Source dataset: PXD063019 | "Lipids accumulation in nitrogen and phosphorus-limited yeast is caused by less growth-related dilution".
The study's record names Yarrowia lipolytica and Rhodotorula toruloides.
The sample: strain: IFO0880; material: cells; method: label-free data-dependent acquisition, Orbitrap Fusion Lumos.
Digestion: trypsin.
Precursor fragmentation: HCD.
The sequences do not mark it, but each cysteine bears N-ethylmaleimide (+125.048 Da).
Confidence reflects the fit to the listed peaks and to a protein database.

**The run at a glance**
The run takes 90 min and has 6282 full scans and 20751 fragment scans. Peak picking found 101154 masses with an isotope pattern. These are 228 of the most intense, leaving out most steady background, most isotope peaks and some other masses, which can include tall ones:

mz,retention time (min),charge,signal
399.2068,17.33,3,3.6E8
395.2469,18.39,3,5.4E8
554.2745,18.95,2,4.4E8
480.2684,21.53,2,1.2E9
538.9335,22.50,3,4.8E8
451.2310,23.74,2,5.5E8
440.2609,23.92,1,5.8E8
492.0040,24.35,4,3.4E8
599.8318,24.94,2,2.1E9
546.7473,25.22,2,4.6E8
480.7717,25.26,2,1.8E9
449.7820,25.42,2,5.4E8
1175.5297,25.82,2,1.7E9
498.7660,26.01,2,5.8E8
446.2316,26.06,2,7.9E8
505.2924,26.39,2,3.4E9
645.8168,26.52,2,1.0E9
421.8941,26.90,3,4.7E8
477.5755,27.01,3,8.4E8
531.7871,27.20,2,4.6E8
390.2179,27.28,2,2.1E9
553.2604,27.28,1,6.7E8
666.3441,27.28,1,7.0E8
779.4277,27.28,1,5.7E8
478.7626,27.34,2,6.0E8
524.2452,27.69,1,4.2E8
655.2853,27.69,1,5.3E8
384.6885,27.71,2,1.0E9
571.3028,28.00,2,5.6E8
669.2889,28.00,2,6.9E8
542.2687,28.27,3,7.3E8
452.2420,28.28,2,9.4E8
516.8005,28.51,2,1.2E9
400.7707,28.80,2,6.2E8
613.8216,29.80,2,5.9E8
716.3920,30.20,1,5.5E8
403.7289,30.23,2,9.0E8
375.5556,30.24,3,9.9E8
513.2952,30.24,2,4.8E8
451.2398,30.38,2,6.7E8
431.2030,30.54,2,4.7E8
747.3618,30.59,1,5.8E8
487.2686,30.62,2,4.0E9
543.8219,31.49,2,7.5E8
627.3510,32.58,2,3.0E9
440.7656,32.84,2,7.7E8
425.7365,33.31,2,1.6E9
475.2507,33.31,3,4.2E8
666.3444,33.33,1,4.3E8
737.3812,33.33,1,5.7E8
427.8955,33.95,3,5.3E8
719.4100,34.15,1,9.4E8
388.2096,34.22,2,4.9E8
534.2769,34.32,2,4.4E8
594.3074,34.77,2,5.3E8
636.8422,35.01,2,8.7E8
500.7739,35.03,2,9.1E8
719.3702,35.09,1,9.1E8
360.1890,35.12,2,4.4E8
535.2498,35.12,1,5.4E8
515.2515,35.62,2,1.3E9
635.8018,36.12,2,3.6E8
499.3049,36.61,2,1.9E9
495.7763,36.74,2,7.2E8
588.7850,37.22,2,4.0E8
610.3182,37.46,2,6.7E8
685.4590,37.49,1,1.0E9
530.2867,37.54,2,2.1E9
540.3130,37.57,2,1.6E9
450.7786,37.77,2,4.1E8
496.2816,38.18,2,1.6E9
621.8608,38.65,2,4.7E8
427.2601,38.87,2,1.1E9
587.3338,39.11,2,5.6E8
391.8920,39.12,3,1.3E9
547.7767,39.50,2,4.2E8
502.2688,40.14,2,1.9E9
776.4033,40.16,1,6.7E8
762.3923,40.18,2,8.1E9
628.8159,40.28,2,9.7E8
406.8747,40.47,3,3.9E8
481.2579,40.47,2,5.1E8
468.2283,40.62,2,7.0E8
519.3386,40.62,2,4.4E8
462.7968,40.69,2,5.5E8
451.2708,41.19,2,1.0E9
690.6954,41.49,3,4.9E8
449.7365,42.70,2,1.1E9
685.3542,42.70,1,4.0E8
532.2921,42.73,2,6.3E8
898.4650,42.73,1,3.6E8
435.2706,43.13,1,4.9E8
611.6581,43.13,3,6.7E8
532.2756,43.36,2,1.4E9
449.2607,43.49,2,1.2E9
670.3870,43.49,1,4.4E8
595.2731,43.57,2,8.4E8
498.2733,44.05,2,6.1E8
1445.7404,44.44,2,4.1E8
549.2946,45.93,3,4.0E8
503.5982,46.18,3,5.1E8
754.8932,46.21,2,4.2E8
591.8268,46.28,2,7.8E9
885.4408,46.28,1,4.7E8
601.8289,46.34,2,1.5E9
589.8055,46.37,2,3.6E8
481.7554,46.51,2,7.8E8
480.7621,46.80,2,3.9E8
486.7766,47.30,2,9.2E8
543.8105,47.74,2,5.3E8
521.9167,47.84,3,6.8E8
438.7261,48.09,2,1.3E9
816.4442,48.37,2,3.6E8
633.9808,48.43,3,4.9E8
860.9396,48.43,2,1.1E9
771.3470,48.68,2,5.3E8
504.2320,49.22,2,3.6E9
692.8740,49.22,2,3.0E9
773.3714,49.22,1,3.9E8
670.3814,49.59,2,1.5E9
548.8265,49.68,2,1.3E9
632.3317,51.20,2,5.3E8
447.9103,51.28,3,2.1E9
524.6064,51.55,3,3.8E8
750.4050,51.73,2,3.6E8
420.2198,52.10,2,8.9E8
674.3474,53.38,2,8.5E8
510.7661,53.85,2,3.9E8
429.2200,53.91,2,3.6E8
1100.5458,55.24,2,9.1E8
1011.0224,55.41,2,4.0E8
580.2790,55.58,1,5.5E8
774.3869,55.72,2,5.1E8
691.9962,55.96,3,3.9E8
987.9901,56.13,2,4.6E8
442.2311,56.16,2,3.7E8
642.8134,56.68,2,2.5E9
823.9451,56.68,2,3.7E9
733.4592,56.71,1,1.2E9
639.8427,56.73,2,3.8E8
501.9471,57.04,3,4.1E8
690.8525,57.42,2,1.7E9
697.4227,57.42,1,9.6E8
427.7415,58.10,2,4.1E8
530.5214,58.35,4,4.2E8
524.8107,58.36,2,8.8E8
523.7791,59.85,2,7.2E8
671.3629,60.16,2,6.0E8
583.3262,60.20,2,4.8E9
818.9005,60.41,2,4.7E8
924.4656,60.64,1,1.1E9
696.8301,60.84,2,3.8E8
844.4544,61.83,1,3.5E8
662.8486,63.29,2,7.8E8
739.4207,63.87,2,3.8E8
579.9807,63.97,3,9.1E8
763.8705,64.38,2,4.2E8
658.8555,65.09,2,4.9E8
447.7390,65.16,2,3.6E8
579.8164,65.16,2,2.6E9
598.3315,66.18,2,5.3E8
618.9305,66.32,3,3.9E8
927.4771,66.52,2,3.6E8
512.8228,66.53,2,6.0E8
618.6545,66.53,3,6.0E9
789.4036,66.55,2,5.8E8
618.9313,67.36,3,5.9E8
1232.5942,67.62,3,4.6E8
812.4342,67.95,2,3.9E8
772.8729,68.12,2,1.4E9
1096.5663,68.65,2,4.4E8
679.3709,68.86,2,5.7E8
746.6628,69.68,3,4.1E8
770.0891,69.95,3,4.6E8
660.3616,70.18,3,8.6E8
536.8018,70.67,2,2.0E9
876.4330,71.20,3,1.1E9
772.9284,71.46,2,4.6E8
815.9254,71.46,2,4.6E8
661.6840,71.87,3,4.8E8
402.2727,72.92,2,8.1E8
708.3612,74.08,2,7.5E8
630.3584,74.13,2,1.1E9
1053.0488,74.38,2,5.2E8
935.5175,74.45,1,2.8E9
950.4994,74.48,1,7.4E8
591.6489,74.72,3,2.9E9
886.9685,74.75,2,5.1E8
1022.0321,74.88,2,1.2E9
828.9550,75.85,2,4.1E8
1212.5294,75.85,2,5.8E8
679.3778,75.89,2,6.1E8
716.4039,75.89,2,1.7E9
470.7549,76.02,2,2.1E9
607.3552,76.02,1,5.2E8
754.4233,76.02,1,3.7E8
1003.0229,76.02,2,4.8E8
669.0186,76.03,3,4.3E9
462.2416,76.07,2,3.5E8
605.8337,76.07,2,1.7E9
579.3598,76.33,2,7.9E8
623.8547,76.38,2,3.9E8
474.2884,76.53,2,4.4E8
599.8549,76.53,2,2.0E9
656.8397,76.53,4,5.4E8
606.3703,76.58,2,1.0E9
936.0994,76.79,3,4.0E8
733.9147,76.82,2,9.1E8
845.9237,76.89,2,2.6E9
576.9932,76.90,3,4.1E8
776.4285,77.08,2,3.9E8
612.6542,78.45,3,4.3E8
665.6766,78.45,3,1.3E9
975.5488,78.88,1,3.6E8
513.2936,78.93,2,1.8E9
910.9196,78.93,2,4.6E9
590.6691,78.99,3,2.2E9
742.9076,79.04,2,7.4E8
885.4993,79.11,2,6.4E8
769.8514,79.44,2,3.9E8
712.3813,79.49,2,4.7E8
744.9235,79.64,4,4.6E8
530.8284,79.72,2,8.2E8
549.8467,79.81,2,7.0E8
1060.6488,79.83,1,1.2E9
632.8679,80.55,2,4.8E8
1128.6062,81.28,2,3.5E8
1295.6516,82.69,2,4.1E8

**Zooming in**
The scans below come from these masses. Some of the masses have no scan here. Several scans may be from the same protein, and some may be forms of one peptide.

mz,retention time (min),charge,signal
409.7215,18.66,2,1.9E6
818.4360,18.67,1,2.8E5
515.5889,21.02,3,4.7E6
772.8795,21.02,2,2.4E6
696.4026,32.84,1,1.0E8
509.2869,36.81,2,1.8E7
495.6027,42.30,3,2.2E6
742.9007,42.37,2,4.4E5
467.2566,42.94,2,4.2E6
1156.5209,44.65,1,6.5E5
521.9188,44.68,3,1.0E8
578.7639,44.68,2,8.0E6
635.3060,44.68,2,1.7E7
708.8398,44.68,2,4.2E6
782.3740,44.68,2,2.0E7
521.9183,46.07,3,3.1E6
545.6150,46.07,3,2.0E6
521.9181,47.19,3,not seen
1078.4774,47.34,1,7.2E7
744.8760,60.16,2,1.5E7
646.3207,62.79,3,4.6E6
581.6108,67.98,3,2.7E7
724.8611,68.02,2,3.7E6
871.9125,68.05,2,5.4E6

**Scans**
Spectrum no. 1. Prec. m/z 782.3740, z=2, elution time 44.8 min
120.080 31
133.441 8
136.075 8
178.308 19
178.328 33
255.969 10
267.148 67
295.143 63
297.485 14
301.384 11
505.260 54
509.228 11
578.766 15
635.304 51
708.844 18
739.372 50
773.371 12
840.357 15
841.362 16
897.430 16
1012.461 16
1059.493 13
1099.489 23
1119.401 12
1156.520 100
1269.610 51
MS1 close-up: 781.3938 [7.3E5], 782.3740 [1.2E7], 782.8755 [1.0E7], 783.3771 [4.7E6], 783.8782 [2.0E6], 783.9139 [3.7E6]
Peptide candidates:
  FFLGSDSAPHPSSSK (99%)
Fragment assignments:
120.080 31 F immonium
133.441 8 n/a
136.075 8 n/a
178.308 19 n/a
178.328 33 n/a
255.969 10 n/a
267.148 67 a2
295.143 63 b2
297.485 14 n/a
301.384 11 n/a
505.260 54 y5
509.228 11 n/a
578.766 15 b11^2+
635.304 51 y13^2+
708.844 18 y14^2+
739.372 50 y7
773.371 12 prec-H2O^2+
840.357 15 n/a
841.362 16 n/a
897.430 16 y9
1012.461 16 y10
1059.493 13 b10
1099.489 23 y11
1119.401 12 n/a
1156.520 100 b11
1269.610 51 y13

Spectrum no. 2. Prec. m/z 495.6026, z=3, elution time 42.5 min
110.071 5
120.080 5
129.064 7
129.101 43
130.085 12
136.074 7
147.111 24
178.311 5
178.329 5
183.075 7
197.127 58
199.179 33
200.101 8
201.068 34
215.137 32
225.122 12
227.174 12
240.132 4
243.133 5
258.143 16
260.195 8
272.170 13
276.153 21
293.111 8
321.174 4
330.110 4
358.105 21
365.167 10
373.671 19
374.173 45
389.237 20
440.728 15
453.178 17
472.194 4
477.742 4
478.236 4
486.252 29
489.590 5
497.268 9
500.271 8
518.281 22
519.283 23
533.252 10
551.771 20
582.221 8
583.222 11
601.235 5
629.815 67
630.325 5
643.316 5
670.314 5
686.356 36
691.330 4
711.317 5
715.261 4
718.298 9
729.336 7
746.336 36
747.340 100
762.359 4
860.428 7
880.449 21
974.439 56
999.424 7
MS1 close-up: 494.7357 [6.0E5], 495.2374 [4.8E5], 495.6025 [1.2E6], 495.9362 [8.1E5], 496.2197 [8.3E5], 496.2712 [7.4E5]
Peptide candidates:
  LLGVKPDASDNDLK (99%)
Fragment assignments:
110.071 5 n/a
120.080 5 n/a
129.064 7 n/a
129.101 43 y1-H2O
130.085 12 y1-NH3
136.074 7 n/a
147.111 24 y1
178.311 5 n/a
178.329 5 n/a
183.075 7 n/a
197.127 58 n/a
199.179 33 a2
200.101 8 n/a
201.068 34 n/a
215.137 32 n/a
225.122 12 n/a
227.174 12 b2
240.132 4 n/a
243.133 5 n/a
258.143 16 n/a
260.195 8 y2
272.170 13 n/a
276.153 21 n/a
293.111 8 n/a
321.174 4 n/a
330.110 4 n/a
358.105 21 n/a
365.167 10 n/a
373.671 19 n/a
374.173 45 n/a
389.237 20 n/a
440.728 15 n/a
453.178 17 n/a
472.194 4 n/a
477.742 4 n/a
478.236 4 n/a
486.252 29 n/a
489.590 5 n/a
497.268 9 n/a
500.271 8 n/a
518.281 22 n/a
519.283 23 n/a
533.252 10 n/a
551.771 20 y10^2+
582.221 8 n/a
583.222 11 n/a
601.235 5 n/a
629.815 67 y12^2+
630.325 5 n/a
643.316 5 n/a
670.314 5 n/a
686.356 36 y13^2+
691.330 4 y6
711.317 5 n/a
715.261 4 n/a
718.298 9 n/a
729.336 7 n/a
746.336 36 n/a
747.340 100 n/a
762.359 4 y7
860.428 7 n/a
880.449 21 n/a
974.439 56 y9
999.424 7 n/a
Probable co-eluting peptide: AQEYLPLHPDSSK (3+, m/z 495.58): 200.101 = b2; 321.174 = y3; 533.252 = y5; 670.314 = y6; 880.449 = y8

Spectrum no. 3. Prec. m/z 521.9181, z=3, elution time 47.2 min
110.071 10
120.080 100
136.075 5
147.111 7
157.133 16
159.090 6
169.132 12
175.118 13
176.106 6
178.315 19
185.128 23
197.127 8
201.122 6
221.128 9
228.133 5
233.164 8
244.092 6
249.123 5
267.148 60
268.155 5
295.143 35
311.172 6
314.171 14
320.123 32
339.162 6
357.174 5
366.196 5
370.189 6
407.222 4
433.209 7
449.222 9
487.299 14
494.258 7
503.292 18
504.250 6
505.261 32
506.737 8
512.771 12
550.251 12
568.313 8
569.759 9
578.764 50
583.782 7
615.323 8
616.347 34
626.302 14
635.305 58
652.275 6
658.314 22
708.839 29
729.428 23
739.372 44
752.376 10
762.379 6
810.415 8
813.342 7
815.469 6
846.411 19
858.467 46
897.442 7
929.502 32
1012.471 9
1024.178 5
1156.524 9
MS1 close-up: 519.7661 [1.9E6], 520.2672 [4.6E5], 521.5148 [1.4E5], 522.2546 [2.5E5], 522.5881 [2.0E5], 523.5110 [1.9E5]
The same neutral mass as scan 1, at another charge, but 2 min later. The peaks in common include scan 1's b11, b11^2+, y5, y7, y9, y10, y13^2+ and y14^2+.
Peptide candidates:
  FFLGSDSAPHPSSSK (99%)
Fragment assignments:
110.071 10 H immonium
120.080 100 F immonium
136.075 5 n/a
147.111 7 y1
157.133 16 n/a
159.090 6 n/a
169.132 12 n/a
175.118 13 n/a
176.106 6 n/a
178.315 19 n/a
185.128 23 n/a
197.127 8 n/a
201.122 6 n/a
221.128 9 n/a
228.133 5 n/a
233.164 8 n/a
244.092 6 n/a
249.123 5 n/a
267.148 60 a2
268.155 5 n/a
295.143 35 b2
311.172 6 n/a
314.171 14 n/a
320.123 32 n/a
339.162 6 n/a
357.174 5 n/a
366.196 5 n/a
370.189 6 y7^2+
407.222 4 n/a
433.209 7 n/a
449.222 9 y9^2+
487.299 14 n/a
494.258 7 n/a
503.292 18 n/a
504.250 6 n/a
505.261 32 y5
506.737 8 y10^2+
512.771 12 n/a
550.251 12 y11^2+
568.313 8 n/a
569.759 9 b11-H2O^2+
578.764 50 b11^2+
583.782 7 n/a
615.323 8 n/a
616.347 34 n/a
626.302 14 y13-H2O^2+
635.305 58 y13^2+
652.275 6 n/a
658.314 22 n/a
708.839 29 y14^2+
729.428 23 n/a
739.372 44 y7
752.376 10 n/a
762.379 6 n/a
810.415 8 y8
813.342 7 n/a
815.469 6 n/a
846.411 19 n/a
858.467 46 n/a
897.442 7 y9
929.502 32 n/a
1012.471 9 y10
1024.178 5 n/a
1156.524 9 b11
Probable co-eluting peptide: IAELEAQLR (2+, m/z 521.80): 175.118 = y1; 185.128 = b2; 314.171 = b3; 487.299 = y4; 729.428 = y6; 858.467 = y7; 929.502 = y8

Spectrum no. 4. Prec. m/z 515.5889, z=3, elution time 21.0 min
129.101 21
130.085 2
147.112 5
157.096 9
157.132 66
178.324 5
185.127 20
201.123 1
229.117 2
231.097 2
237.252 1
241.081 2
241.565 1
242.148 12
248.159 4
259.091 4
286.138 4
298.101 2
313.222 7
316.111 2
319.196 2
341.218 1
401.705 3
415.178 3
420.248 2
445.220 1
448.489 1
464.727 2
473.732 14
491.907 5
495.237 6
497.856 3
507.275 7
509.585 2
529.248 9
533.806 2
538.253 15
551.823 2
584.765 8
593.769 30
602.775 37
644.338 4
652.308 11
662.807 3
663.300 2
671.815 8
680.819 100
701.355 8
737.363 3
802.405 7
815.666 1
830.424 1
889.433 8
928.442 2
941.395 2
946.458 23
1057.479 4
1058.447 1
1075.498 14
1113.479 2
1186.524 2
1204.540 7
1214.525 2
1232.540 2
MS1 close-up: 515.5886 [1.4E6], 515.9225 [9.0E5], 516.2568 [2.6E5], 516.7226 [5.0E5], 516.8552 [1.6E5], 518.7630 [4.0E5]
Peptide candidates:
  ALGVEEGSTGHSTATK (99%)
Fragment assignments:
129.101 21 y1-H2O
130.085 2 y1-NH3
147.112 5 y1
157.096 9 internal GV
157.132 66 a2
178.324 5 n/a
185.127 20 b2
201.123 1 internal VE-CO
229.117 2 internal VE
231.097 2 internal EE-CO
237.252 1 n/a
241.081 2 internal EE-H2O
241.565 1 n/a
242.148 12 b3
248.159 4 y2
259.091 4 internal EE
286.138 4 internal GVE
298.101 2 internal EEG-H2O
313.222 7 a4
316.111 2 internal EEG
319.196 2 y3
341.218 1 b4
401.705 3 y8^2+
415.178 3 n/a
420.248 2 y4
445.220 1 y9^2+
448.489 1 n/a
464.727 2 y10-H2O^2+
473.732 14 y10^2+
491.907 5 y15^3+
495.237 6 n/a
497.856 3 n/a
507.275 7 y5
509.585 2 prec-H2O^3+
529.248 9 y11-H2O^2+
533.806 2 n/a
538.253 15 y11^2+
551.823 2 n/a
584.765 8 n/a
593.769 30 y12-H2O^2+
602.775 37 y12^2+
644.338 4 y6
652.308 11 y13^2+
662.807 3 n/a
663.300 2 n/a
671.815 8 y14-H2O^2+
680.819 100 y14^2+
701.355 8 y7
737.363 3 y15^2+
802.405 7 y8
815.666 1 n/a
830.424 1 n/a
889.433 8 y9
928.442 2 y10-H2O
941.395 2 n/a
946.458 23 y10
1057.479 4 y11-H2O
1058.447 1 n/a
1075.498 14 y11
1113.479 2 n/a
1186.524 2 y12-H2O
1204.540 7 y12
1214.525 2 n/a
1232.540 2 n/a

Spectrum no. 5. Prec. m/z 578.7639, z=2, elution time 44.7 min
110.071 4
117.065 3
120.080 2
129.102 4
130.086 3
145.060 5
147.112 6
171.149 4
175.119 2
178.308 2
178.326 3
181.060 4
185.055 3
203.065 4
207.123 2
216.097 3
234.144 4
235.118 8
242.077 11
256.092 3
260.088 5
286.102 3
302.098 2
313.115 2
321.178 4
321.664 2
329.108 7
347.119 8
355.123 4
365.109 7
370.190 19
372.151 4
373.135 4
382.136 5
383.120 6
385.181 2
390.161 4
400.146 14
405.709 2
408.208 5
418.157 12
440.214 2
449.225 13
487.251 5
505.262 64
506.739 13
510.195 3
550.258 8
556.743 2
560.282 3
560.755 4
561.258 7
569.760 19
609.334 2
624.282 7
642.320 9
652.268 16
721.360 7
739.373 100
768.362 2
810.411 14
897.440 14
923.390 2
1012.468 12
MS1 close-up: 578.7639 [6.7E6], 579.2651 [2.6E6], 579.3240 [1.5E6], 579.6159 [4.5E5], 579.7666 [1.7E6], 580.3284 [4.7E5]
Compared with scan 3, the neutral mass is about 407.22 Da lighter. The peaks in common include scan 3's y7, y7^2+, y8, y9, y9^2+, y10, y10^2+ and y11^2+.
Peptide candidates:
  GSDSAPHPSSSK (99%)
Fragment assignments:
110.071 4 H immonium
117.065 3 a2
120.080 2 n/a
129.102 4 y1-H2O
130.086 3 y1-NH3
145.060 5 b2
147.112 6 y1
171.149 4 n/a
175.119 2 n/a
178.308 2 n/a
178.326 3 n/a
181.060 4 n/a
185.055 3 internal SD-H2O
203.065 4 internal SD
207.123 2 internal PH-CO
216.097 3 n/a
234.144 4 y2
235.118 8 internal PH
242.077 11 b3-H2O
256.092 3 n/a
260.088 5 b3
286.102 3 n/a
302.098 2 n/a
313.115 2 n/a
321.178 4 y3
321.664 2 y6^2+
329.108 7 b4-H2O
347.119 8 b4
355.123 4 n/a
365.109 7 n/a
370.190 19 y7^2+
372.151 4 n/a
373.135 4 n/a
382.136 5 n/a
383.120 6 n/a
385.181 2 n/a
390.161 4 a5
400.146 14 b5-H2O
405.709 2 y8^2+
408.208 5 y4
418.157 12 b5
440.214 2 n/a
449.225 13 y9^2+
487.251 5 y5-H2O
505.262 64 y5
506.739 13 y10^2+
510.195 3 n/a
550.258 8 y11^2+
556.743 2 n/a
560.282 3 n/a
560.755 4 n/a
561.258 7 n/a
569.760 19 prec-H2O^2+
609.334 2 n/a
624.282 7 n/a
642.320 9 y6
652.268 16 b7
721.360 7 y7-H2O
739.373 100 y7
768.362 2 n/a
810.411 14 y8
897.440 14 y9
923.390 2 b10
1012.468 12 y10

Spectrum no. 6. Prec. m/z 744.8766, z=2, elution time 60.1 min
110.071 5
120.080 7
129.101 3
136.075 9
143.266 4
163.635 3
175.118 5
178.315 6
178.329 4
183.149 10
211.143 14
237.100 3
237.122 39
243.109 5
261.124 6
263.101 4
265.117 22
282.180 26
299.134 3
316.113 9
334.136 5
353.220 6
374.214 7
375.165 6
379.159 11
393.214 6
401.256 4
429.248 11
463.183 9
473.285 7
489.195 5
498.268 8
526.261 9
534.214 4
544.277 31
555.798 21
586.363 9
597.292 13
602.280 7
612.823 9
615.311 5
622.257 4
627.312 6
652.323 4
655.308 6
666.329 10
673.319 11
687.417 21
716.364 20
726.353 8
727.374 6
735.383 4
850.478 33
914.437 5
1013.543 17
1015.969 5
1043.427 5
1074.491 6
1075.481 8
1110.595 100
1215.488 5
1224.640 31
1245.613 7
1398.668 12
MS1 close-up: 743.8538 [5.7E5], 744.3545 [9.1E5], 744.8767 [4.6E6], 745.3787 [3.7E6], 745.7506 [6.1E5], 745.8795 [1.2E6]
Peptide candidates:
  TYNPYYTLVAQR (99%)
Fragment assignments:
110.071 5 n/a
120.080 7 n/a
129.101 3 n/a
136.075 9 Y immonium
143.266 4 n/a
163.635 3 n/a
175.118 5 y1
178.315 6 n/a
178.329 4 n/a
183.149 10 n/a
211.143 14 n/a
237.100 3 n/a
237.122 39 a2
243.109 5 n/a
261.124 6 internal PY
263.101 4 n/a
265.117 22 b2
282.180 26 n/a
299.134 3 n/a
316.113 9 n/a
334.136 5 n/a
353.220 6 n/a
374.214 7 y3
375.165 6 internal YNP
379.159 11 b3
393.214 6 n/a
401.256 4 n/a
429.248 11 n/a
463.183 9 n/a
473.285 7 y4
489.195 5 n/a
498.268 8 y8-H2O^2+
526.261 9 n/a
534.214 4 n/a
544.277 31 n/a
555.798 21 y9^2+
586.363 9 y5
597.292 13 n/a
602.280 7 n/a
612.823 9 y10^2+
615.311 5 n/a
622.257 4 b5-NH3
627.312 6 n/a
652.323 4 n/a
655.308 6 n/a
666.329 10 n/a
673.319 11 n/a
687.417 21 y6
716.364 20 n/a
726.353 8 n/a
727.374 6 n/a
735.383 4 n/a
850.478 33 y7
914.437 5 n/a
1013.543 17 y8
1015.969 5 n/a
1043.427 5 n/a
1074.491 6 n/a
1075.481 8 n/a
1110.595 100 y9
1215.488 5 n/a
1224.640 31 y10
1245.613 7 n/a
1398.668 12 n/a

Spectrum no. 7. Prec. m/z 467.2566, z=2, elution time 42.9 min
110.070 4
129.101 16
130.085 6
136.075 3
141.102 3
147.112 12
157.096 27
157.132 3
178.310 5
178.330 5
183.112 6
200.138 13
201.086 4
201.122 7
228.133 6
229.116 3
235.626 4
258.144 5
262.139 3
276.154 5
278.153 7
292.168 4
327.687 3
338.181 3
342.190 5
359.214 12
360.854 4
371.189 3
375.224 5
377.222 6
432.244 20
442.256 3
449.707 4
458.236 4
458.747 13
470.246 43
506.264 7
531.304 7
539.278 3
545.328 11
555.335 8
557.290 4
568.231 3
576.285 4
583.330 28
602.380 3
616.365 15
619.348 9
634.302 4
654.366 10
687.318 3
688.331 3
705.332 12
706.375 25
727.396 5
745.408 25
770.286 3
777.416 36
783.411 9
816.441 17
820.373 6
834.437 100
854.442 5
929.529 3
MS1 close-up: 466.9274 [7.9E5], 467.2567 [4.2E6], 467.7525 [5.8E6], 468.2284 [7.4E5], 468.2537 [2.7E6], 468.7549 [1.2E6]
Peptide candidates:
  VGASLEVMK (99%)
Fragment assignments:
110.070 4 n/a
129.101 16 a2
130.085 6 y1-NH3
136.075 3 n/a
141.102 3 n/a
147.112 12 y1
157.096 27 b2
157.132 3 n/a
178.310 5 n/a
178.330 5 n/a
183.112 6 internal SL-H2O
200.138 13 a3
201.086 4 n/a
201.122 7 internal SL
228.133 6 b3
229.116 3 internal EV
235.626 4 n/a
258.144 5 n/a
262.139 3 n/a
276.154 5 n/a
278.153 7 y2
292.168 4 n/a
327.687 3 n/a
338.181 3 n/a
342.190 5 n/a
359.214 12 n/a
360.854 4 n/a
371.189 3 n/a
375.224 5 n/a
377.222 6 y3
432.244 20 n/a
442.256 3 n/a
449.707 4 n/a
458.236 4 n/a
458.747 13 prec-NH3^2+
470.246 43 n/a
506.264 7 y4
531.304 7 n/a
539.278 3 b6-H2O
545.328 11 n/a
555.335 8 n/a
557.290 4 b6
568.231 3 n/a
576.285 4 n/a
583.330 28 n/a
602.380 3 n/a
616.365 15 n/a
619.348 9 y5
634.302 4 n/a
654.366 10 n/a
687.318 3 n/a
688.331 3 n/a
705.332 12 n/a
706.375 25 y6
727.396 5 n/a
745.408 25 n/a
770.286 3 n/a
777.416 36 y7
783.411 9 n/a
816.441 17 n/a
820.373 6 n/a
834.437 100 y8
854.442 5 n/a
929.529 3 n/a

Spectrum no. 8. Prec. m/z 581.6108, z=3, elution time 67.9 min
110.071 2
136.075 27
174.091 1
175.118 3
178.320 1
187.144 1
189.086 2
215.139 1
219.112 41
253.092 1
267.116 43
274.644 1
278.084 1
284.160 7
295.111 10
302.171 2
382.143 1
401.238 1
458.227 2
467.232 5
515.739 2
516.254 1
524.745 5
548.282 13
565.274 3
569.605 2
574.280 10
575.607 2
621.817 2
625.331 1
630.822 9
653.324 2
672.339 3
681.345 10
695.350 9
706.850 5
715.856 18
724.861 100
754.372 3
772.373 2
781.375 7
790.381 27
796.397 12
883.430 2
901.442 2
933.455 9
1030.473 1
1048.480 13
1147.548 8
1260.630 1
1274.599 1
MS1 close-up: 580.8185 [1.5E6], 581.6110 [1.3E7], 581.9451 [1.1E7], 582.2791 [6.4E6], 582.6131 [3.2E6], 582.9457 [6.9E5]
Peptide candidates:
  YMSTIVDHTFPFER (99%)
Fragment assignments:
110.071 2 H immonium
136.075 27 Y immonium
174.091 1 n/a
175.118 3 y1
178.320 1 n/a
187.144 1 internal TI-CO
189.086 2 internal ST
215.139 1 internal TI
219.112 41 n/a
253.092 1 internal DH
267.116 43 a2
274.644 1 y4^2+
278.084 1 n/a
284.160 7 internal STI-H2O
295.111 10 b2
302.171 2 internal STI
382.143 1 b3
401.238 1 internal STIV
458.227 2 y7-H2O^2+
467.232 5 y7^2+
515.739 2 b9-H2O^2+
516.254 1 n/a
524.745 5 b9^2+
548.282 13 y4
565.274 3 y9-H2O^2+
569.605 2 n/a
574.280 10 y9^2+
575.607 2 prec-H2O^3+
621.817 2 y10-H2O^2+
625.331 1 n/a
630.822 9 y10^2+
653.324 2 n/a
672.339 3 y11-H2O^2+
681.345 10 y11^2+
695.350 9 n/a
706.850 5 n/a
715.856 18 y12-H2O^2+
724.861 100 y12^2+
754.372 3 n/a
772.373 2 n/a
781.375 7 y13-H2O^2+
790.381 27 y13^2+
796.397 12 y6
883.430 2 n/a
901.442 2 n/a
933.455 9 y7
1030.473 1 b9-H2O
1048.480 13 b9
1147.548 8 y9
1260.630 1 y10
1274.599 1 n/a

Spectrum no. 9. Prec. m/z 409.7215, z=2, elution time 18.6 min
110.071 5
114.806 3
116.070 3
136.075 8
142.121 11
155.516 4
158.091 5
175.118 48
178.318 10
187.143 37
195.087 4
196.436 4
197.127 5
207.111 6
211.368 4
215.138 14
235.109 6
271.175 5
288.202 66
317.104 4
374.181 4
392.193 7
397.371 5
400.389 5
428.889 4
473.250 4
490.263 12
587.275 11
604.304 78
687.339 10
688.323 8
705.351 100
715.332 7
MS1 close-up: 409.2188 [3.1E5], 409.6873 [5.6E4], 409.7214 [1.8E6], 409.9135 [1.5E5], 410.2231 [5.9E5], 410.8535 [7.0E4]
Peptide candidates:
  ITNSDLR (95%)
Fragment assignments:
110.071 5 n/a
114.806 3 n/a
116.070 3 n/a
136.075 8 n/a
142.121 11 n/a
155.516 4 n/a
158.091 5 y1-NH3
175.118 48 y1
178.318 10 n/a
187.143 37 a2
195.087 4 n/a
196.436 4 n/a
197.127 5 b2-H2O
207.111 6 n/a
211.368 4 n/a
215.138 14 b2
235.109 6 n/a
271.175 5 y2-NH3
288.202 66 y2
317.104 4 n/a
374.181 4 n/a
392.193 7 n/a
397.371 5 n/a
400.389 5 n/a
428.889 4 n/a
473.250 4 n/a
490.263 12 y4
587.275 11 y5-NH3
604.304 78 y5
687.339 10 y6-H2O
688.323 8 y6-NH3
705.351 100 y6
715.332 7 n/a

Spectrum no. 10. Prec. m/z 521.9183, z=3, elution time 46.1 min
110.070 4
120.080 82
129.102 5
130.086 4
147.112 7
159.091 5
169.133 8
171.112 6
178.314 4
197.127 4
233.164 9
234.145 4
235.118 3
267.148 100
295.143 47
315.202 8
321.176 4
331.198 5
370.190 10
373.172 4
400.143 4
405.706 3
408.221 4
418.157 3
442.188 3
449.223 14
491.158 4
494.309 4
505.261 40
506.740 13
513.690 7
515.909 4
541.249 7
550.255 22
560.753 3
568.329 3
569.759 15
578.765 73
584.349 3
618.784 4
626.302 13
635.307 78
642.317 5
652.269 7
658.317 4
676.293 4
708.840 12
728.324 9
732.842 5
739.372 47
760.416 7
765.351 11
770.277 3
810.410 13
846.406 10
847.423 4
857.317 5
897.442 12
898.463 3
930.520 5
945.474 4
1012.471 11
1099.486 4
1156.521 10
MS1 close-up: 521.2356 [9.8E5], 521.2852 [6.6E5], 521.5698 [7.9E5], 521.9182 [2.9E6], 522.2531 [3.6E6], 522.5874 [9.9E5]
Same neutral mass as scan 1, at another charge. The peaks in common include scan 1's b11^2+, y5, y7, y9, y10, y11, y13^2+ and y14^2+.
Peptide candidates:
  FFLGSDSAPHPSSSK (99%)
Fragment assignments:
110.070 4 H immonium
120.080 82 F immonium
129.102 5 y1-H2O
130.086 4 y1-NH3
147.112 7 y1
159.091 5 n/a
169.133 8 n/a
171.112 6 internal LG
178.314 4 n/a
197.127 4 n/a
233.164 9 n/a
234.145 4 y2
235.118 3 internal PH
267.148 100 a2
295.143 47 b2
315.202 8 n/a
321.176 4 y3
331.198 5 n/a
370.190 10 y7^2+
373.172 4 internal LGSD
400.143 4 n/a
405.706 3 y8^2+
408.221 4 b3
418.157 3 n/a
442.188 3 n/a
449.223 14 y9^2+
491.158 4 n/a
494.309 4 n/a
505.261 40 y5
506.740 13 y10^2+
513.690 7 n/a
515.909 4 prec-H2O^3+
541.249 7 y11-H2O^2+
550.255 22 y11^2+
560.753 3 n/a
568.329 3 n/a
569.759 15 b11-H2O^2+
578.765 73 b11^2+
584.349 3 n/a
618.784 4 n/a
626.302 13 y13-H2O^2+
635.307 78 y13^2+
642.317 5 y6
652.269 7 n/a
658.317 4 n/a
676.293 4 n/a
708.840 12 y14^2+
728.324 9 n/a
732.842 5 n/a
739.372 47 y7
760.416 7 n/a
765.351 11 n/a
770.277 3 n/a
810.410 13 y8
846.406 10 n/a
847.423 4 n/a
857.317 5 n/a
897.442 12 y9
898.463 3 n/a
930.520 5 n/a
945.474 4 n/a
1012.471 11 y10
1099.486 4 y11
1156.521 10 b11

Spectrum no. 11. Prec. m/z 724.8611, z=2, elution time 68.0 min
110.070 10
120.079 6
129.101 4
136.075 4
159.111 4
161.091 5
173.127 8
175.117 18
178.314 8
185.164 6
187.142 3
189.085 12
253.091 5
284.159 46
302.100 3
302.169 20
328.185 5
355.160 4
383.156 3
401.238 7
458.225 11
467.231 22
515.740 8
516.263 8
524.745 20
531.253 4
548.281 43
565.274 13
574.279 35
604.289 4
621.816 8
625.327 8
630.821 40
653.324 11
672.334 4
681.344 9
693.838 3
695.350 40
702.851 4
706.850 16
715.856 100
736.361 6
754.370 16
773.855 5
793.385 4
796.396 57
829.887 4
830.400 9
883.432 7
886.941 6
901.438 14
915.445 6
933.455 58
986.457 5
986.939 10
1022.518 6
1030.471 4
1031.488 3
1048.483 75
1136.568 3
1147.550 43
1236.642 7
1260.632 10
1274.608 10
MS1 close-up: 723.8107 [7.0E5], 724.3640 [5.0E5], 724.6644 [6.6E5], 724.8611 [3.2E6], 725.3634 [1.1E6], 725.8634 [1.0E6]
Relative to scan 8, the neutral mass is about 294.10 Da lighter. Recurring here: scan 8's y6, y7, y7^2+, y9, y9^2+, y10, y10^2+ and y11^2+. Moved by the same mass: that scan's b9 to 754.370 (b7 here).
Peptide candidates:
  STIVDHTFPFER (99%)
Fragment assignments:
110.070 10 H immonium
120.079 6 F immonium
129.101 4 n/a
136.075 4 n/a
159.111 4 n/a
161.091 5 a2
173.127 8 n/a
175.117 18 y1
178.314 8 n/a
185.164 6 n/a
187.142 3 n/a
189.085 12 b2
253.091 5 internal DH
284.159 46 b3-H2O
302.100 3 n/a
302.169 20 b3
328.185 5 internal IVD
355.160 4 n/a
383.156 3 n/a
401.238 7 b4
458.225 11 y7-H2O^2+
467.231 22 y7^2+
515.740 8 y8-H2O^2+
516.263 8 b5
524.745 20 y8^2+
531.253 4 y4-NH3
548.281 43 y4
565.274 13 y9-H2O^2+
574.279 35 y9^2+
604.289 4 n/a
621.816 8 y10-H2O^2+
625.327 8 a6
630.821 40 y10^2+
653.324 11 b6
672.334 4 y11-H2O^2+
681.344 9 y11^2+
693.838 3 n/a
695.350 40 y5
702.851 4 n/a
706.850 16 n/a
715.856 100 prec-H2O^2+
736.361 6 b7-H2O
754.370 16 b7
773.855 5 n/a
793.385 4 n/a
796.396 57 y6
829.887 4 n/a
830.400 9 n/a
883.432 7 b8-H2O
886.941 6 n/a
901.438 14 b8
915.445 6 y7-H2O
933.455 58 y7
986.457 5 n/a
986.939 10 n/a
1022.518 6 n/a
1030.471 4 y8-H2O
1031.488 3 n/a
1048.483 75 y8
1136.568 3 n/a
1147.550 43 y9
1236.642 7 n/a
1260.632 10 y10
1274.608 10 b11

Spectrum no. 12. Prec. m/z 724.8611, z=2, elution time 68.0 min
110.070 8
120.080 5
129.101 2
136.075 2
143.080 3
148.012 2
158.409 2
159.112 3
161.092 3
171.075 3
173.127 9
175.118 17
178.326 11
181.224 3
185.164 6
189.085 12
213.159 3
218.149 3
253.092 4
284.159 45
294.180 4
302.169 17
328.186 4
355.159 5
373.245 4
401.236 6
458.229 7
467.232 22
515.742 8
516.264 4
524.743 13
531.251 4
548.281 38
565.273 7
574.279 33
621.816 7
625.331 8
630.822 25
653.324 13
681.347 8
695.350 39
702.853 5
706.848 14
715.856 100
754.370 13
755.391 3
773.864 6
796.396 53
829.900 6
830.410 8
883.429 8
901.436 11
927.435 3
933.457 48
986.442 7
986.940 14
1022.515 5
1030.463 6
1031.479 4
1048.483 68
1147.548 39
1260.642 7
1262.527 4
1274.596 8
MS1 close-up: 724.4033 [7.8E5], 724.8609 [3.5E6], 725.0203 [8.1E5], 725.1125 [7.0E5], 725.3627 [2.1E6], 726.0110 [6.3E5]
Same precursor as scan 11 and at about the same time. The peaks in common include scan 11's y7^2+, y8, y8^2+, y9, y9^2+, y10, y10^2+ and y11^2+.
Peptide candidates:
  STIVDHTFPFER (99%)
Fragment assignments:
110.070 8 H immonium
120.080 5 F immonium
129.101 2 n/a
136.075 2 n/a
143.080 3 n/a
148.012 2 n/a
158.409 2 n/a
159.112 3 n/a
161.092 3 a2
171.075 3 b2-H2O
173.127 9 n/a
175.118 17 y1
178.326 11 n/a
181.224 3 n/a
185.164 6 internal IV-CO
189.085 12 b2
213.159 3 internal IV
218.149 3 n/a
253.092 4 internal DH
284.159 45 b3-H2O
294.180 4 n/a
302.169 17 b3
328.186 4 internal IVD
355.159 5 n/a
373.245 4 a4
401.236 6 b4
458.229 7 y7-H2O^2+
467.232 22 y7^2+
515.742 8 y8-H2O^2+
516.264 4 b5
524.743 13 y8^2+
531.251 4 y4-NH3
548.281 38 y4
565.273 7 y9-H2O^2+
574.279 33 y9^2+
621.816 7 y10-H2O^2+
625.331 8 a6
630.822 25 y10^2+
653.324 13 b6
681.347 8 y11^2+
695.350 39 y5
702.853 5 n/a
706.848 14 n/a
715.856 100 prec-H2O^2+
754.370 13 b7
755.391 3 n/a
773.864 6 n/a
796.396 53 y6
829.900 6 n/a
830.410 8 n/a
883.429 8 b8-H2O
901.436 11 b8
927.435 3 n/a
933.457 48 y7
986.442 7 n/a
986.940 14 n/a
1022.515 5 n/a
1030.463 6 y8-H2O
1031.479 4 n/a
1048.483 68 y8
1147.548 39 y9
1260.642 7 y10
1262.527 4 n/a
1274.596 8 b11

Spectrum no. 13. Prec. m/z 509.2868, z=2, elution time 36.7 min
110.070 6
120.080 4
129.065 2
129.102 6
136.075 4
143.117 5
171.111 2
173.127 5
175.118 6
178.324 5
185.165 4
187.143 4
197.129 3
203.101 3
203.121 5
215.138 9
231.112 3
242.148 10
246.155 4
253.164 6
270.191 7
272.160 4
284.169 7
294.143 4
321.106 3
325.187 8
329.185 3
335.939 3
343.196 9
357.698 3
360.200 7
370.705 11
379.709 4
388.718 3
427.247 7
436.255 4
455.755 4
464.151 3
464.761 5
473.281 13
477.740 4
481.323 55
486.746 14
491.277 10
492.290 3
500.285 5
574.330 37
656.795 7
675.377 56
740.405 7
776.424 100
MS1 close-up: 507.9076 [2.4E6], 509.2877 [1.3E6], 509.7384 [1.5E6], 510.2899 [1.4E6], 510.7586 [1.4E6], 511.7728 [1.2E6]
Peptide candidates:
  AGITTTLNAR (99%)
Fragment assignments:
110.070 6 n/a
120.080 4 n/a
129.065 2 b2
129.102 6 n/a
136.075 4 n/a
143.117 5 internal GI-CO
171.111 2 internal GI
173.127 5 n/a
175.118 6 y1
178.324 5 n/a
185.165 4 n/a
187.143 4 internal IT-CO
197.129 3 internal IT-H2O
203.101 3 internal TT
203.121 5 n/a
215.138 9 internal IT
231.112 3 n/a
242.148 10 b3
246.155 4 y2
253.164 6 n/a
270.191 7 n/a
272.160 4 internal GIT
284.169 7 n/a
294.143 4 n/a
321.106 3 n/a
325.187 8 b4-H2O
329.185 3 y6-H2O^2+
335.939 3 n/a
343.196 9 b4
357.698 3 n/a
360.200 7 y3
370.705 11 n/a
379.709 4 y7-H2O^2+
388.718 3 y7^2+
427.247 7 n/a
436.255 4 y8-H2O^2+
455.755 4 n/a
464.151 3 n/a
464.761 5 y9-H2O^2+
473.281 13 y4
477.740 4 n/a
481.323 55 n/a
486.746 14 n/a
491.277 10 n/a
492.290 3 n/a
500.285 5 prec-H2O^2+
574.330 37 y5
656.795 7 n/a
675.377 56 y6
740.405 7 n/a
776.424 100 y7

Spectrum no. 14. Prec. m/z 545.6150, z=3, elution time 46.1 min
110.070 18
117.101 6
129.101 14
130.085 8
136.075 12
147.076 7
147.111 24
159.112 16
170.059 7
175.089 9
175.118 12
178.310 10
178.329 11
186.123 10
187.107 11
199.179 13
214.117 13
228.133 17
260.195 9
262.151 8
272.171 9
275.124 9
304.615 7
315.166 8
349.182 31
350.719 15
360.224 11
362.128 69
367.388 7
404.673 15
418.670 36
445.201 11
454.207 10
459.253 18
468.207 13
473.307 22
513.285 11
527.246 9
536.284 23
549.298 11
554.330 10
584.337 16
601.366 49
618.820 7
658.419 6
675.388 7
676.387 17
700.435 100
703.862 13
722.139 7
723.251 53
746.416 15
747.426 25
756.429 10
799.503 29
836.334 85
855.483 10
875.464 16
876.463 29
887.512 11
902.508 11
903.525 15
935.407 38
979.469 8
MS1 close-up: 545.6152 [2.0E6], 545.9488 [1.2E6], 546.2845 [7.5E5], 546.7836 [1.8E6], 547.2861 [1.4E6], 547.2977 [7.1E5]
Peptide candidates:
  HHEM(+15.99)GDLVVQINVK (99%)
Fragment assignments:
110.070 18 H immonium
117.101 6 n/a
129.101 14 y1-H2O
130.085 8 y1-NH3
136.075 12 n/a
147.076 7 n/a
147.111 24 y1
159.112 16 n/a
170.059 7 n/a
175.089 9 n/a
175.118 12 n/a
178.310 10 n/a
178.329 11 n/a
186.123 10 internal NV-CO
187.107 11 n/a
199.179 13 n/a
214.117 13 internal NV
228.133 17 internal VQ
260.195 9 n/a
262.151 8 n/a
272.171 9 n/a
275.124 9 b2
304.615 7 b5^2+
315.166 8 n/a
349.182 31 n/a
350.719 15 y6^2+
360.224 11 y3
362.128 69 b6^2+
367.388 7 n/a
404.673 15 n/a
418.670 36 b7^2+
445.201 11 n/a
454.207 10 n/a
459.253 18 n/a
468.207 13 b8^2+
473.307 22 y4
513.285 11 n/a
527.246 9 n/a
536.284 23 n/a
549.298 11 n/a
554.330 10 n/a
584.337 16 y5-NH3
601.366 49 y5
618.820 7 n/a
658.419 6 n/a
675.388 7 n/a
676.387 17 n/a
700.435 100 y6
703.862 13 n/a
722.139 7 n/a
723.251 53 b6
746.416 15 n/a
747.426 25 n/a
756.429 10 n/a
799.503 29 y7
836.334 85 b7
855.483 10 n/a
875.464 16 n/a
876.463 29 n/a
887.512 11 n/a
902.508 11 n/a
903.525 15 n/a
935.407 38 b8
979.469 8 n/a

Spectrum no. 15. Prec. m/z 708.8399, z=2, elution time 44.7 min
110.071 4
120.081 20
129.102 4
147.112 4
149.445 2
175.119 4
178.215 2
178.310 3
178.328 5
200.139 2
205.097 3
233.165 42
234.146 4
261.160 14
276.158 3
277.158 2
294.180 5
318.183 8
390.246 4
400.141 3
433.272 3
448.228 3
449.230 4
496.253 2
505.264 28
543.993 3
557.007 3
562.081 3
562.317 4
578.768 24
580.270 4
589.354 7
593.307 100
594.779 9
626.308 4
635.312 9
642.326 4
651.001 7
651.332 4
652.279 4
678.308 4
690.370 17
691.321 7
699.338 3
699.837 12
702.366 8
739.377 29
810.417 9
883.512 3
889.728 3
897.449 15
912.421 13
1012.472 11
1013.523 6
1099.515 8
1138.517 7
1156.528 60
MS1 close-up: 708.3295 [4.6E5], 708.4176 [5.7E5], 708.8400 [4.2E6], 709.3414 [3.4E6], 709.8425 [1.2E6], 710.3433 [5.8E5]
Relative to scan 3, this peptide measures about 147.07 Da lighter. Recurring here: that scan's y1, y5, y7, y8, y9, y9^2+, y10 and y13^2+.
Peptide candidates:
  FLGSDSAPHPSSSK (99%)
Fragment assignments:
110.071 4 H immonium
120.081 20 F immonium
129.102 4 y1-H2O
147.112 4 y1
149.445 2 n/a
175.119 4 n/a
178.215 2 n/a
178.310 3 n/a
178.328 5 n/a
200.139 2 n/a
205.097 3 n/a
233.165 42 a2
234.146 4 y2
261.160 14 b2
276.158 3 n/a
277.158 2 n/a
294.180 5 n/a
318.183 8 b3
390.246 4 n/a
400.141 3 n/a
433.272 3 n/a
448.228 3 n/a
449.230 4 y9^2+
496.253 2 n/a
505.264 28 y5
543.993 3 n/a
557.007 3 n/a
562.081 3 n/a
562.317 4 n/a
578.768 24 y12^2+
580.270 4 n/a
589.354 7 n/a
593.307 100 n/a
594.779 9 n/a
626.308 4 y13-H2O^2+
635.312 9 y13^2+
642.326 4 y6
651.001 7 n/a
651.332 4 n/a
652.279 4 n/a
678.308 4 b7
690.370 17 n/a
691.321 7 n/a
699.338 3 n/a
699.837 12 prec-H2O^2+
702.366 8 n/a
739.377 29 y7
810.417 9 y8
883.512 3 n/a
889.728 3 n/a
897.449 15 y9
912.421 13 b9
1012.472 11 y10
1013.523 6 n/a
1099.515 8 y11
1138.517 7 y12-H2O
1156.528 60 y12

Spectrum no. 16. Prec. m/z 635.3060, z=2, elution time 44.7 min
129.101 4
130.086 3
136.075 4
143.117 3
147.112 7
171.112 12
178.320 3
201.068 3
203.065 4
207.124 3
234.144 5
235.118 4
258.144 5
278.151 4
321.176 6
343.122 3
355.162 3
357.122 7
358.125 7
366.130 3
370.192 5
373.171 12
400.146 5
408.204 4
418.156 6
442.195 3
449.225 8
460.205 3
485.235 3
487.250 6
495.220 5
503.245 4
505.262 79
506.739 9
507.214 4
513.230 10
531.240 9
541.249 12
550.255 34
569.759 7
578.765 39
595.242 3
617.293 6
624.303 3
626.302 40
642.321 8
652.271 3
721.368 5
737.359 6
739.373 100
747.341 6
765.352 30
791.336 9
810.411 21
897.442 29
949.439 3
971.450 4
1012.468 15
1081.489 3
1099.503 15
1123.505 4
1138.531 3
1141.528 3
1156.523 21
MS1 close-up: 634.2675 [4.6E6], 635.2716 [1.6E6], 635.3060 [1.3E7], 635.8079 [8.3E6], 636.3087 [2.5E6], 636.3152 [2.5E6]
Compared with scan 5, the neutral mass is about 113.08 Da heavier. The two peak together, so the shorter may have broken off the longer in the ion source. Shared peaks include scan 5's y7, y7^2+, y8, y9, y9^2+, y10, y10^2+ and y11^2+. Moved by the same mass: that scan's b2 to 258.144 (b3 here), b3 to 373.171 (b4 here), b4 to 460.205 (b5 here), b5 to 531.240 (b6 here), b7 to 765.352 (b8 here).
Peptide candidates:
  LGSDSAPHPSSSK (99%)
Fragment assignments:
129.101 4 y1-H2O
130.086 3 y1-NH3
136.075 4 n/a
143.117 3 a2
147.112 7 y1
171.112 12 b2
178.320 3 n/a
201.068 3 n/a
203.065 4 internal SD
207.124 3 internal PH-CO
234.144 5 y2
235.118 4 internal PH
258.144 5 b3
278.151 4 n/a
321.176 6 y3
343.122 3 n/a
355.162 3 b4-H2O
357.122 7 n/a
358.125 7 n/a
366.130 3 n/a
370.192 5 y7^2+
373.171 12 b4
400.146 5 n/a
408.204 4 n/a
418.156 6 n/a
442.195 3 b5-H2O
449.225 8 y9^2+
460.205 3 b5
485.235 3 n/a
487.250 6 y5-H2O
495.220 5 n/a
503.245 4 a6
505.262 79 y5
506.739 9 y10^2+
507.214 4 n/a
513.230 10 b6-H2O
531.240 9 b6
541.249 12 y11-H2O^2+
550.255 34 y11^2+
569.759 7 y12-H2O^2+
578.765 39 y12^2+
595.242 3 n/a
617.293 6 n/a
624.303 3 n/a
626.302 40 prec-H2O^2+
642.321 8 y6
652.271 3 n/a
721.368 5 y7-H2O
737.359 6 a8
739.373 100 y7
747.341 6 b8-H2O
765.352 30 b8
791.336 9 n/a
810.411 21 y8
897.442 29 y9
949.439 3 b10
971.450 4 n/a
1012.468 15 y10
1081.489 3 y11-H2O
1099.503 15 y11
1123.505 4 b12
1138.531 3 n/a
1141.528 3 n/a
1156.523 21 y12

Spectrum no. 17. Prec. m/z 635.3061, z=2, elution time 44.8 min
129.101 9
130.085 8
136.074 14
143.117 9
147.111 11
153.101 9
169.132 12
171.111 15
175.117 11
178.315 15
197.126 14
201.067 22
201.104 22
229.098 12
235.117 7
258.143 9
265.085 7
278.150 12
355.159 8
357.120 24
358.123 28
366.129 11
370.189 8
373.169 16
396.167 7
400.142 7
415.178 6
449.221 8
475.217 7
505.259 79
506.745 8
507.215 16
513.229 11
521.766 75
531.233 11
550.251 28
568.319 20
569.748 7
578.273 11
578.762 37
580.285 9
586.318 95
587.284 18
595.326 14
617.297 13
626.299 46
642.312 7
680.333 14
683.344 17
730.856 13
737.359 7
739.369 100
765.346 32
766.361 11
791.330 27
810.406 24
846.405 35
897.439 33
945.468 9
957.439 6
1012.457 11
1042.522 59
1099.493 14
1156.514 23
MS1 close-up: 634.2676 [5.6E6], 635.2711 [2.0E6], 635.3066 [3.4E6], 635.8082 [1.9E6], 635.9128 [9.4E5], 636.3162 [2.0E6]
Same precursor as scan 16 and at about the same time. Recurring here: scan 16's y8, y9, y9^2+, y10, y11, y11^2+, y12 and y12^2+.
Peptide candidates:
  LGSDSAPHPSSSK (99%)
Fragment assignments:
129.101 9 y1-H2O
130.085 8 y1-NH3
136.074 14 n/a
143.117 9 a2
147.111 11 y1
153.101 9 b2-H2O
169.132 12 n/a
171.111 15 b2
175.117 11 n/a
178.315 15 n/a
197.126 14 n/a
201.067 22 n/a
201.104 22 n/a
229.098 12 n/a
235.117 7 internal PH
258.143 9 b3
265.085 7 n/a
278.150 12 n/a
355.159 8 b4-H2O
357.120 24 n/a
358.123 28 n/a
366.129 11 n/a
370.189 8 y7^2+
373.169 16 b4
396.167 7 n/a
400.142 7 n/a
415.178 6 n/a
449.221 8 y9^2+
475.217 7 b10^2+
505.259 79 y5
506.745 8 n/a
507.215 16 n/a
513.229 11 b6-H2O
521.766 75 n/a
531.233 11 b6
550.251 28 y11^2+
568.319 20 n/a
569.748 7 y12-H2O^2+
578.273 11 n/a
578.762 37 y12^2+
580.285 9 n/a
586.318 95 n/a
587.284 18 n/a
595.326 14 n/a
617.297 13 n/a
626.299 46 prec-H2O^2+
642.312 7 y6
680.333 14 n/a
683.344 17 n/a
730.856 13 n/a
737.359 7 n/a
739.369 100 y7
765.346 32 b8
766.361 11 n/a
791.330 27 n/a
810.406 24 y8
846.405 35 n/a
897.439 33 y9
945.468 9 n/a
957.439 6 n/a
1012.457 11 y10
1042.522 59 n/a
1099.493 14 y11
1156.514 23 y12

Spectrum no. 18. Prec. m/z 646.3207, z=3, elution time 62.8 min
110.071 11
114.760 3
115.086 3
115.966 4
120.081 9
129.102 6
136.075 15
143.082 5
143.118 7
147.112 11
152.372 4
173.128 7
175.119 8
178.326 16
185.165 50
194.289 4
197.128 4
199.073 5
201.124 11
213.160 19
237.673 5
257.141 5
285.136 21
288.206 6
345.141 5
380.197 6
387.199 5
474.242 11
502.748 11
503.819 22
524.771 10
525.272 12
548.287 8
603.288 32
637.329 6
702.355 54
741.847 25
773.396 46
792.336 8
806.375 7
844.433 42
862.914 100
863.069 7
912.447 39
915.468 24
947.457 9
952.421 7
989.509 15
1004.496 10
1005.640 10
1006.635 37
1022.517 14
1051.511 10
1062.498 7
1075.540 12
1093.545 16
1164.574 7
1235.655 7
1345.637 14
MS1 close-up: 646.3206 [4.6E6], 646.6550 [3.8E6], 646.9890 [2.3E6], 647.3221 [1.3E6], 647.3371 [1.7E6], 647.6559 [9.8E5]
Peptide candidates:
  IVLEHCTTAAAVECVK (99%)
Fragment assignments:
110.071 11 H immonium
114.760 3 n/a
115.086 3 internal AA-CO
115.966 4 n/a
120.081 9 n/a
129.102 6 y1-H2O
136.075 15 n/a
143.082 5 internal AA
143.118 7 n/a
147.112 11 y1
152.372 4 n/a
173.128 7 n/a
175.119 8 n/a
178.326 16 n/a
185.165 50 a2
194.289 4 n/a
197.128 4 n/a
199.073 5 n/a
201.124 11 n/a
213.160 19 b2
237.673 5 n/a
257.141 5 n/a
285.136 21 n/a
288.206 6 n/a
345.141 5 n/a
380.197 6 internal LEH
387.199 5 y6^2+
474.242 11 y3
502.748 11 b8-H2O^2+
503.819 22 n/a
524.771 10 n/a
525.272 12 n/a
548.287 8 n/a
603.288 32 y4
637.329 6 n/a
702.355 54 y5
741.847 25 y12^2+
773.396 46 y6
792.336 8 n/a
806.375 7 y13^2+
844.433 42 y7
862.914 100 y14^2+
863.069 7 n/a
912.447 39 y15^2+
915.468 24 y8
947.457 9 n/a
952.421 7 n/a
989.509 15 n/a
1004.496 10 b8-H2O
1005.640 10 n/a
1006.635 37 n/a
1022.517 14 b8
1051.511 10 n/a
1062.498 7 n/a
1075.540 12 b9-H2O
1093.545 16 b9
1164.574 7 b10
1235.655 7 n/a
1345.637 14 y11

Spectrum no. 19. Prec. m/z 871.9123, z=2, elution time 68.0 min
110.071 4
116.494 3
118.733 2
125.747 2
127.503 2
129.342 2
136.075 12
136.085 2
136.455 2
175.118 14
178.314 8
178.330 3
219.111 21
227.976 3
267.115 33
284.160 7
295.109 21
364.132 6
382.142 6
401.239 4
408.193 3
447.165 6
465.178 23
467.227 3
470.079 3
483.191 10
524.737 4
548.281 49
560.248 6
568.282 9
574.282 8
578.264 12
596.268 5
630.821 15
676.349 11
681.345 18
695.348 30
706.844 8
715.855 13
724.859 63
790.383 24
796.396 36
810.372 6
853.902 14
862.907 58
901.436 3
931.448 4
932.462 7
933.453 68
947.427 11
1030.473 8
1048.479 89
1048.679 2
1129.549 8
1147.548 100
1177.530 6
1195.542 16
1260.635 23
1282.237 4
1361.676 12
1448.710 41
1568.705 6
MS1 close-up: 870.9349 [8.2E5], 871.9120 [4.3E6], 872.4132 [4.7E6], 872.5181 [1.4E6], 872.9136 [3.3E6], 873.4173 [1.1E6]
The same neutral mass as scan 8, in a different charge state and at about the same time. The peaks in common include that scan's y7^2+, y9, y9^2+, y10, y10^2+, y11^2+, y12^2+ and y13^2+.
Peptide candidates:
  YMSTIVDHTFPFER (99%)
Fragment assignments:
110.071 4 H immonium
116.494 3 n/a
118.733 2 n/a
125.747 2 n/a
127.503 2 n/a
129.342 2 n/a
136.075 12 Y immonium
136.085 2 n/a
136.455 2 n/a
175.118 14 y1
178.314 8 n/a
178.330 3 n/a
219.111 21 n/a
227.976 3 n/a
267.115 33 a2
284.160 7 n/a
295.109 21 b2
364.132 6 b3-H2O
382.142 6 b3
401.239 4 internal STIV
408.193 3 n/a
447.165 6 n/a
465.178 23 b4-H2O
467.227 3 y7^2+
470.079 3 n/a
483.191 10 b4
524.737 4 b9^2+
548.281 49 y4
560.248 6 n/a
568.282 9 a5
574.282 8 y9^2+
578.264 12 b5-H2O
596.268 5 b5
630.821 15 y10^2+
676.349 11 n/a
681.345 18 y11^2+
695.348 30 b6
706.844 8 n/a
715.855 13 y12-H2O^2+
724.859 63 y12^2+
790.383 24 y13^2+
796.396 36 y6
810.372 6 b7
853.902 14 n/a
862.907 58 prec-H2O^2+
901.436 3 n/a
931.448 4 n/a
932.462 7 n/a
933.453 68 y7
947.427 11 b8
1030.473 8 b9-H2O
1048.479 89 b9
1048.679 2 n/a
1129.549 8 y9-H2O
1147.548 100 y9
1177.530 6 b10-H2O
1195.542 16 b10
1260.635 23 y10
1282.237 4 n/a
1361.676 12 y11
1448.710 41 y12
1568.705 6 b13

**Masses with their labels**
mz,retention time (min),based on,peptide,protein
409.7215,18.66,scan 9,ITNSDLR,FGENESH: predicted gene_16.167 protein (A0A0K3CS11)
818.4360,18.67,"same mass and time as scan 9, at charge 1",ITNSDLR,FGENESH: predicted gene_16.167 protein (A0A0K3CS11)
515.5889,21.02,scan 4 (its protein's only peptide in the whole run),ALGVEEGSTGHSTATK,Wax synthase domain-containing protein (A0A0K3CQP7) (rests on one peptide)
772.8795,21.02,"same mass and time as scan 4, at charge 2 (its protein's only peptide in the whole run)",ALGVEEGSTGHSTATK,Wax synthase domain-containing protein (A0A0K3CQP7) (rests on one peptide)
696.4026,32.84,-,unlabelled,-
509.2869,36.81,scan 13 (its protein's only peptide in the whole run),AGITTTLNAR,DNA replication licensing factor MCM7 (A0A0K3CGA6) (rests on one peptide)
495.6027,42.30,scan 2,LLGVKPDASDNDLK,BY PROTMAP: gi|472586413|gb|EMS23941.1| DnaJ family protein [Rhodosporidium toruloides NP11] gi|647397499|emb|CDR40547.1| RHTO0S05e04764g1_1 [Rhodosporidium toruloides] (A0A0K3CG62)
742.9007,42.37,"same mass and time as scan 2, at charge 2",LLGVKPDASDNDLK,BY PROTMAP: gi|472586413|gb|EMS23941.1| DnaJ family protein [Rhodosporidium toruloides NP11] gi|647397499|emb|CDR40547.1| RHTO0S05e04764g1_1 [Rhodosporidium toruloides] (A0A0K3CG62)
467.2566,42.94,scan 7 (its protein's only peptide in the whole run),VGASLEVMK,P-loop containing nucleoside triphosphate hydrolase protein (A0A2S9ZY75) (rests on one peptide)
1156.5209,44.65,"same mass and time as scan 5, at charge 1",GSDSAPHPSSSK,BY PROTMAP: gi|472587012|gb|EMS24511.1| dihydroorotase [Rhodosporidium toruloides NP11] gi|647394803|emb|CDR36037.1| RHTO0S01e12794g1_1 [Rhodosporidium toruloides] (A0A0K3C8W9)
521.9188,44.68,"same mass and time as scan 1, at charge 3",FFLGSDSAPHPSSSK,BY PROTMAP: gi|472587012|gb|EMS24511.1| dihydroorotase [Rhodosporidium toruloides NP11] gi|647394803|emb|CDR36037.1| RHTO0S01e12794g1_1 [Rhodosporidium toruloides] (A0A0K3C8W9)
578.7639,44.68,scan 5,GSDSAPHPSSSK,BY PROTMAP: gi|472587012|gb|EMS24511.1| dihydroorotase [Rhodosporidium toruloides NP11] gi|647394803|emb|CDR36037.1| RHTO0S01e12794g1_1 [Rhodosporidium toruloides] (A0A0K3C8W9)
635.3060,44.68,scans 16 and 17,LGSDSAPHPSSSK,BY PROTMAP: gi|472587012|gb|EMS24511.1| dihydroorotase [Rhodosporidium toruloides NP11] gi|647394803|emb|CDR36037.1| RHTO0S01e12794g1_1 [Rhodosporidium toruloides] (A0A0K3C8W9)
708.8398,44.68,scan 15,FLGSDSAPHPSSSK,BY PROTMAP: gi|472587012|gb|EMS24511.1| dihydroorotase [Rhodosporidium toruloides NP11] gi|647394803|emb|CDR36037.1| RHTO0S01e12794g1_1 [Rhodosporidium toruloides] (A0A0K3C8W9)
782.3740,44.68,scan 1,FFLGSDSAPHPSSSK,BY PROTMAP: gi|472587012|gb|EMS24511.1| dihydroorotase [Rhodosporidium toruloides NP11] gi|647394803|emb|CDR36037.1| RHTO0S01e12794g1_1 [Rhodosporidium toruloides] (A0A0K3C8W9)
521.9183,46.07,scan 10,FFLGSDSAPHPSSSK,BY PROTMAP: gi|472587012|gb|EMS24511.1| dihydroorotase [Rhodosporidium toruloides NP11] gi|647394803|emb|CDR36037.1| RHTO0S01e12794g1_1 [Rhodosporidium toruloides] (A0A0K3C8W9)
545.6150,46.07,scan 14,HHEM(+15.99)GDLVVQINVK,BY PROTMAP: gi|472586413|gb|EMS23941.1| DnaJ family protein [Rhodosporidium toruloides NP11] gi|647397499|emb|CDR40547.1| RHTO0S05e04764g1_1 [Rhodosporidium toruloides] (A0A0K3CG62)
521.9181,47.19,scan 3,FFLGSDSAPHPSSSK,BY PROTMAP: gi|472587012|gb|EMS24511.1| dihydroorotase [Rhodosporidium toruloides NP11] gi|647394803|emb|CDR36037.1| RHTO0S01e12794g1_1 [Rhodosporidium toruloides] (A0A0K3C8W9)
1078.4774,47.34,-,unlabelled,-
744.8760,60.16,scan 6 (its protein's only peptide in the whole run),TYNPYYTLVAQR,MIF4G/MA4 domain-containing protein (A0A0K3C716) (rests on one peptide)
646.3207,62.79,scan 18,IVLEHCTTAAAVECVK,BY PROTMAP: gi|472587012|gb|EMS24511.1| dihydroorotase [Rhodosporidium toruloides NP11] gi|647394803|emb|CDR36037.1| RHTO0S01e12794g1_1 [Rhodosporidium toruloides] (A0A0K3C8W9)
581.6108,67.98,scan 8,YMSTIVDHTFPFER,FGENESH: predicted gene_16.167 protein (A0A0K3CS11)
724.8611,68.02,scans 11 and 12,STIVDHTFPFER,FGENESH: predicted gene_16.167 protein (A0A0K3CS11)
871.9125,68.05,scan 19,YMSTIVDHTFPFER,FGENESH: predicted gene_16.167 protein (A0A0K3CS11)

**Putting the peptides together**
- Scans 1, 3, 5, 10, 15, 16, 17 and 18: 5 peptides of BY PROTMAP: gi|472587012|gb|EMS24511.1| dihydroorotase [Rhodosporidium toruloides NP11] gi|647394803|emb|CDR36037.1| RHTO0S01e12794g1_1 [Rhodosporidium toruloides] (FGENESH: predicted gene_2.338, A0A0K3C8W9). These scans cover residues 210-225 and 279-293 of its 410 residues.
- Scans 2 and 14: 2 peptides of BY PROTMAP: gi|472586413|gb|EMS23941.1| DnaJ family protein [Rhodosporidium toruloides NP11] gi|647397499|emb|CDR40547.1| RHTO0S05e04764g1_1 [Rhodosporidium toruloides] (FGENESH: predicted gene_6.345, A0A0K3CG62). These scans cover residues 10-23 and 320-333 of its 410 residues.
- Scans 8, 9, 11, 12 and 19: 3 peptides of FGENESH: predicted gene_16.167 protein (FGENESH: predicted gene_16.167, A0A0K3CS11). These scans cover residues 1257-1263 and 1266-1279 of its 2360 residues.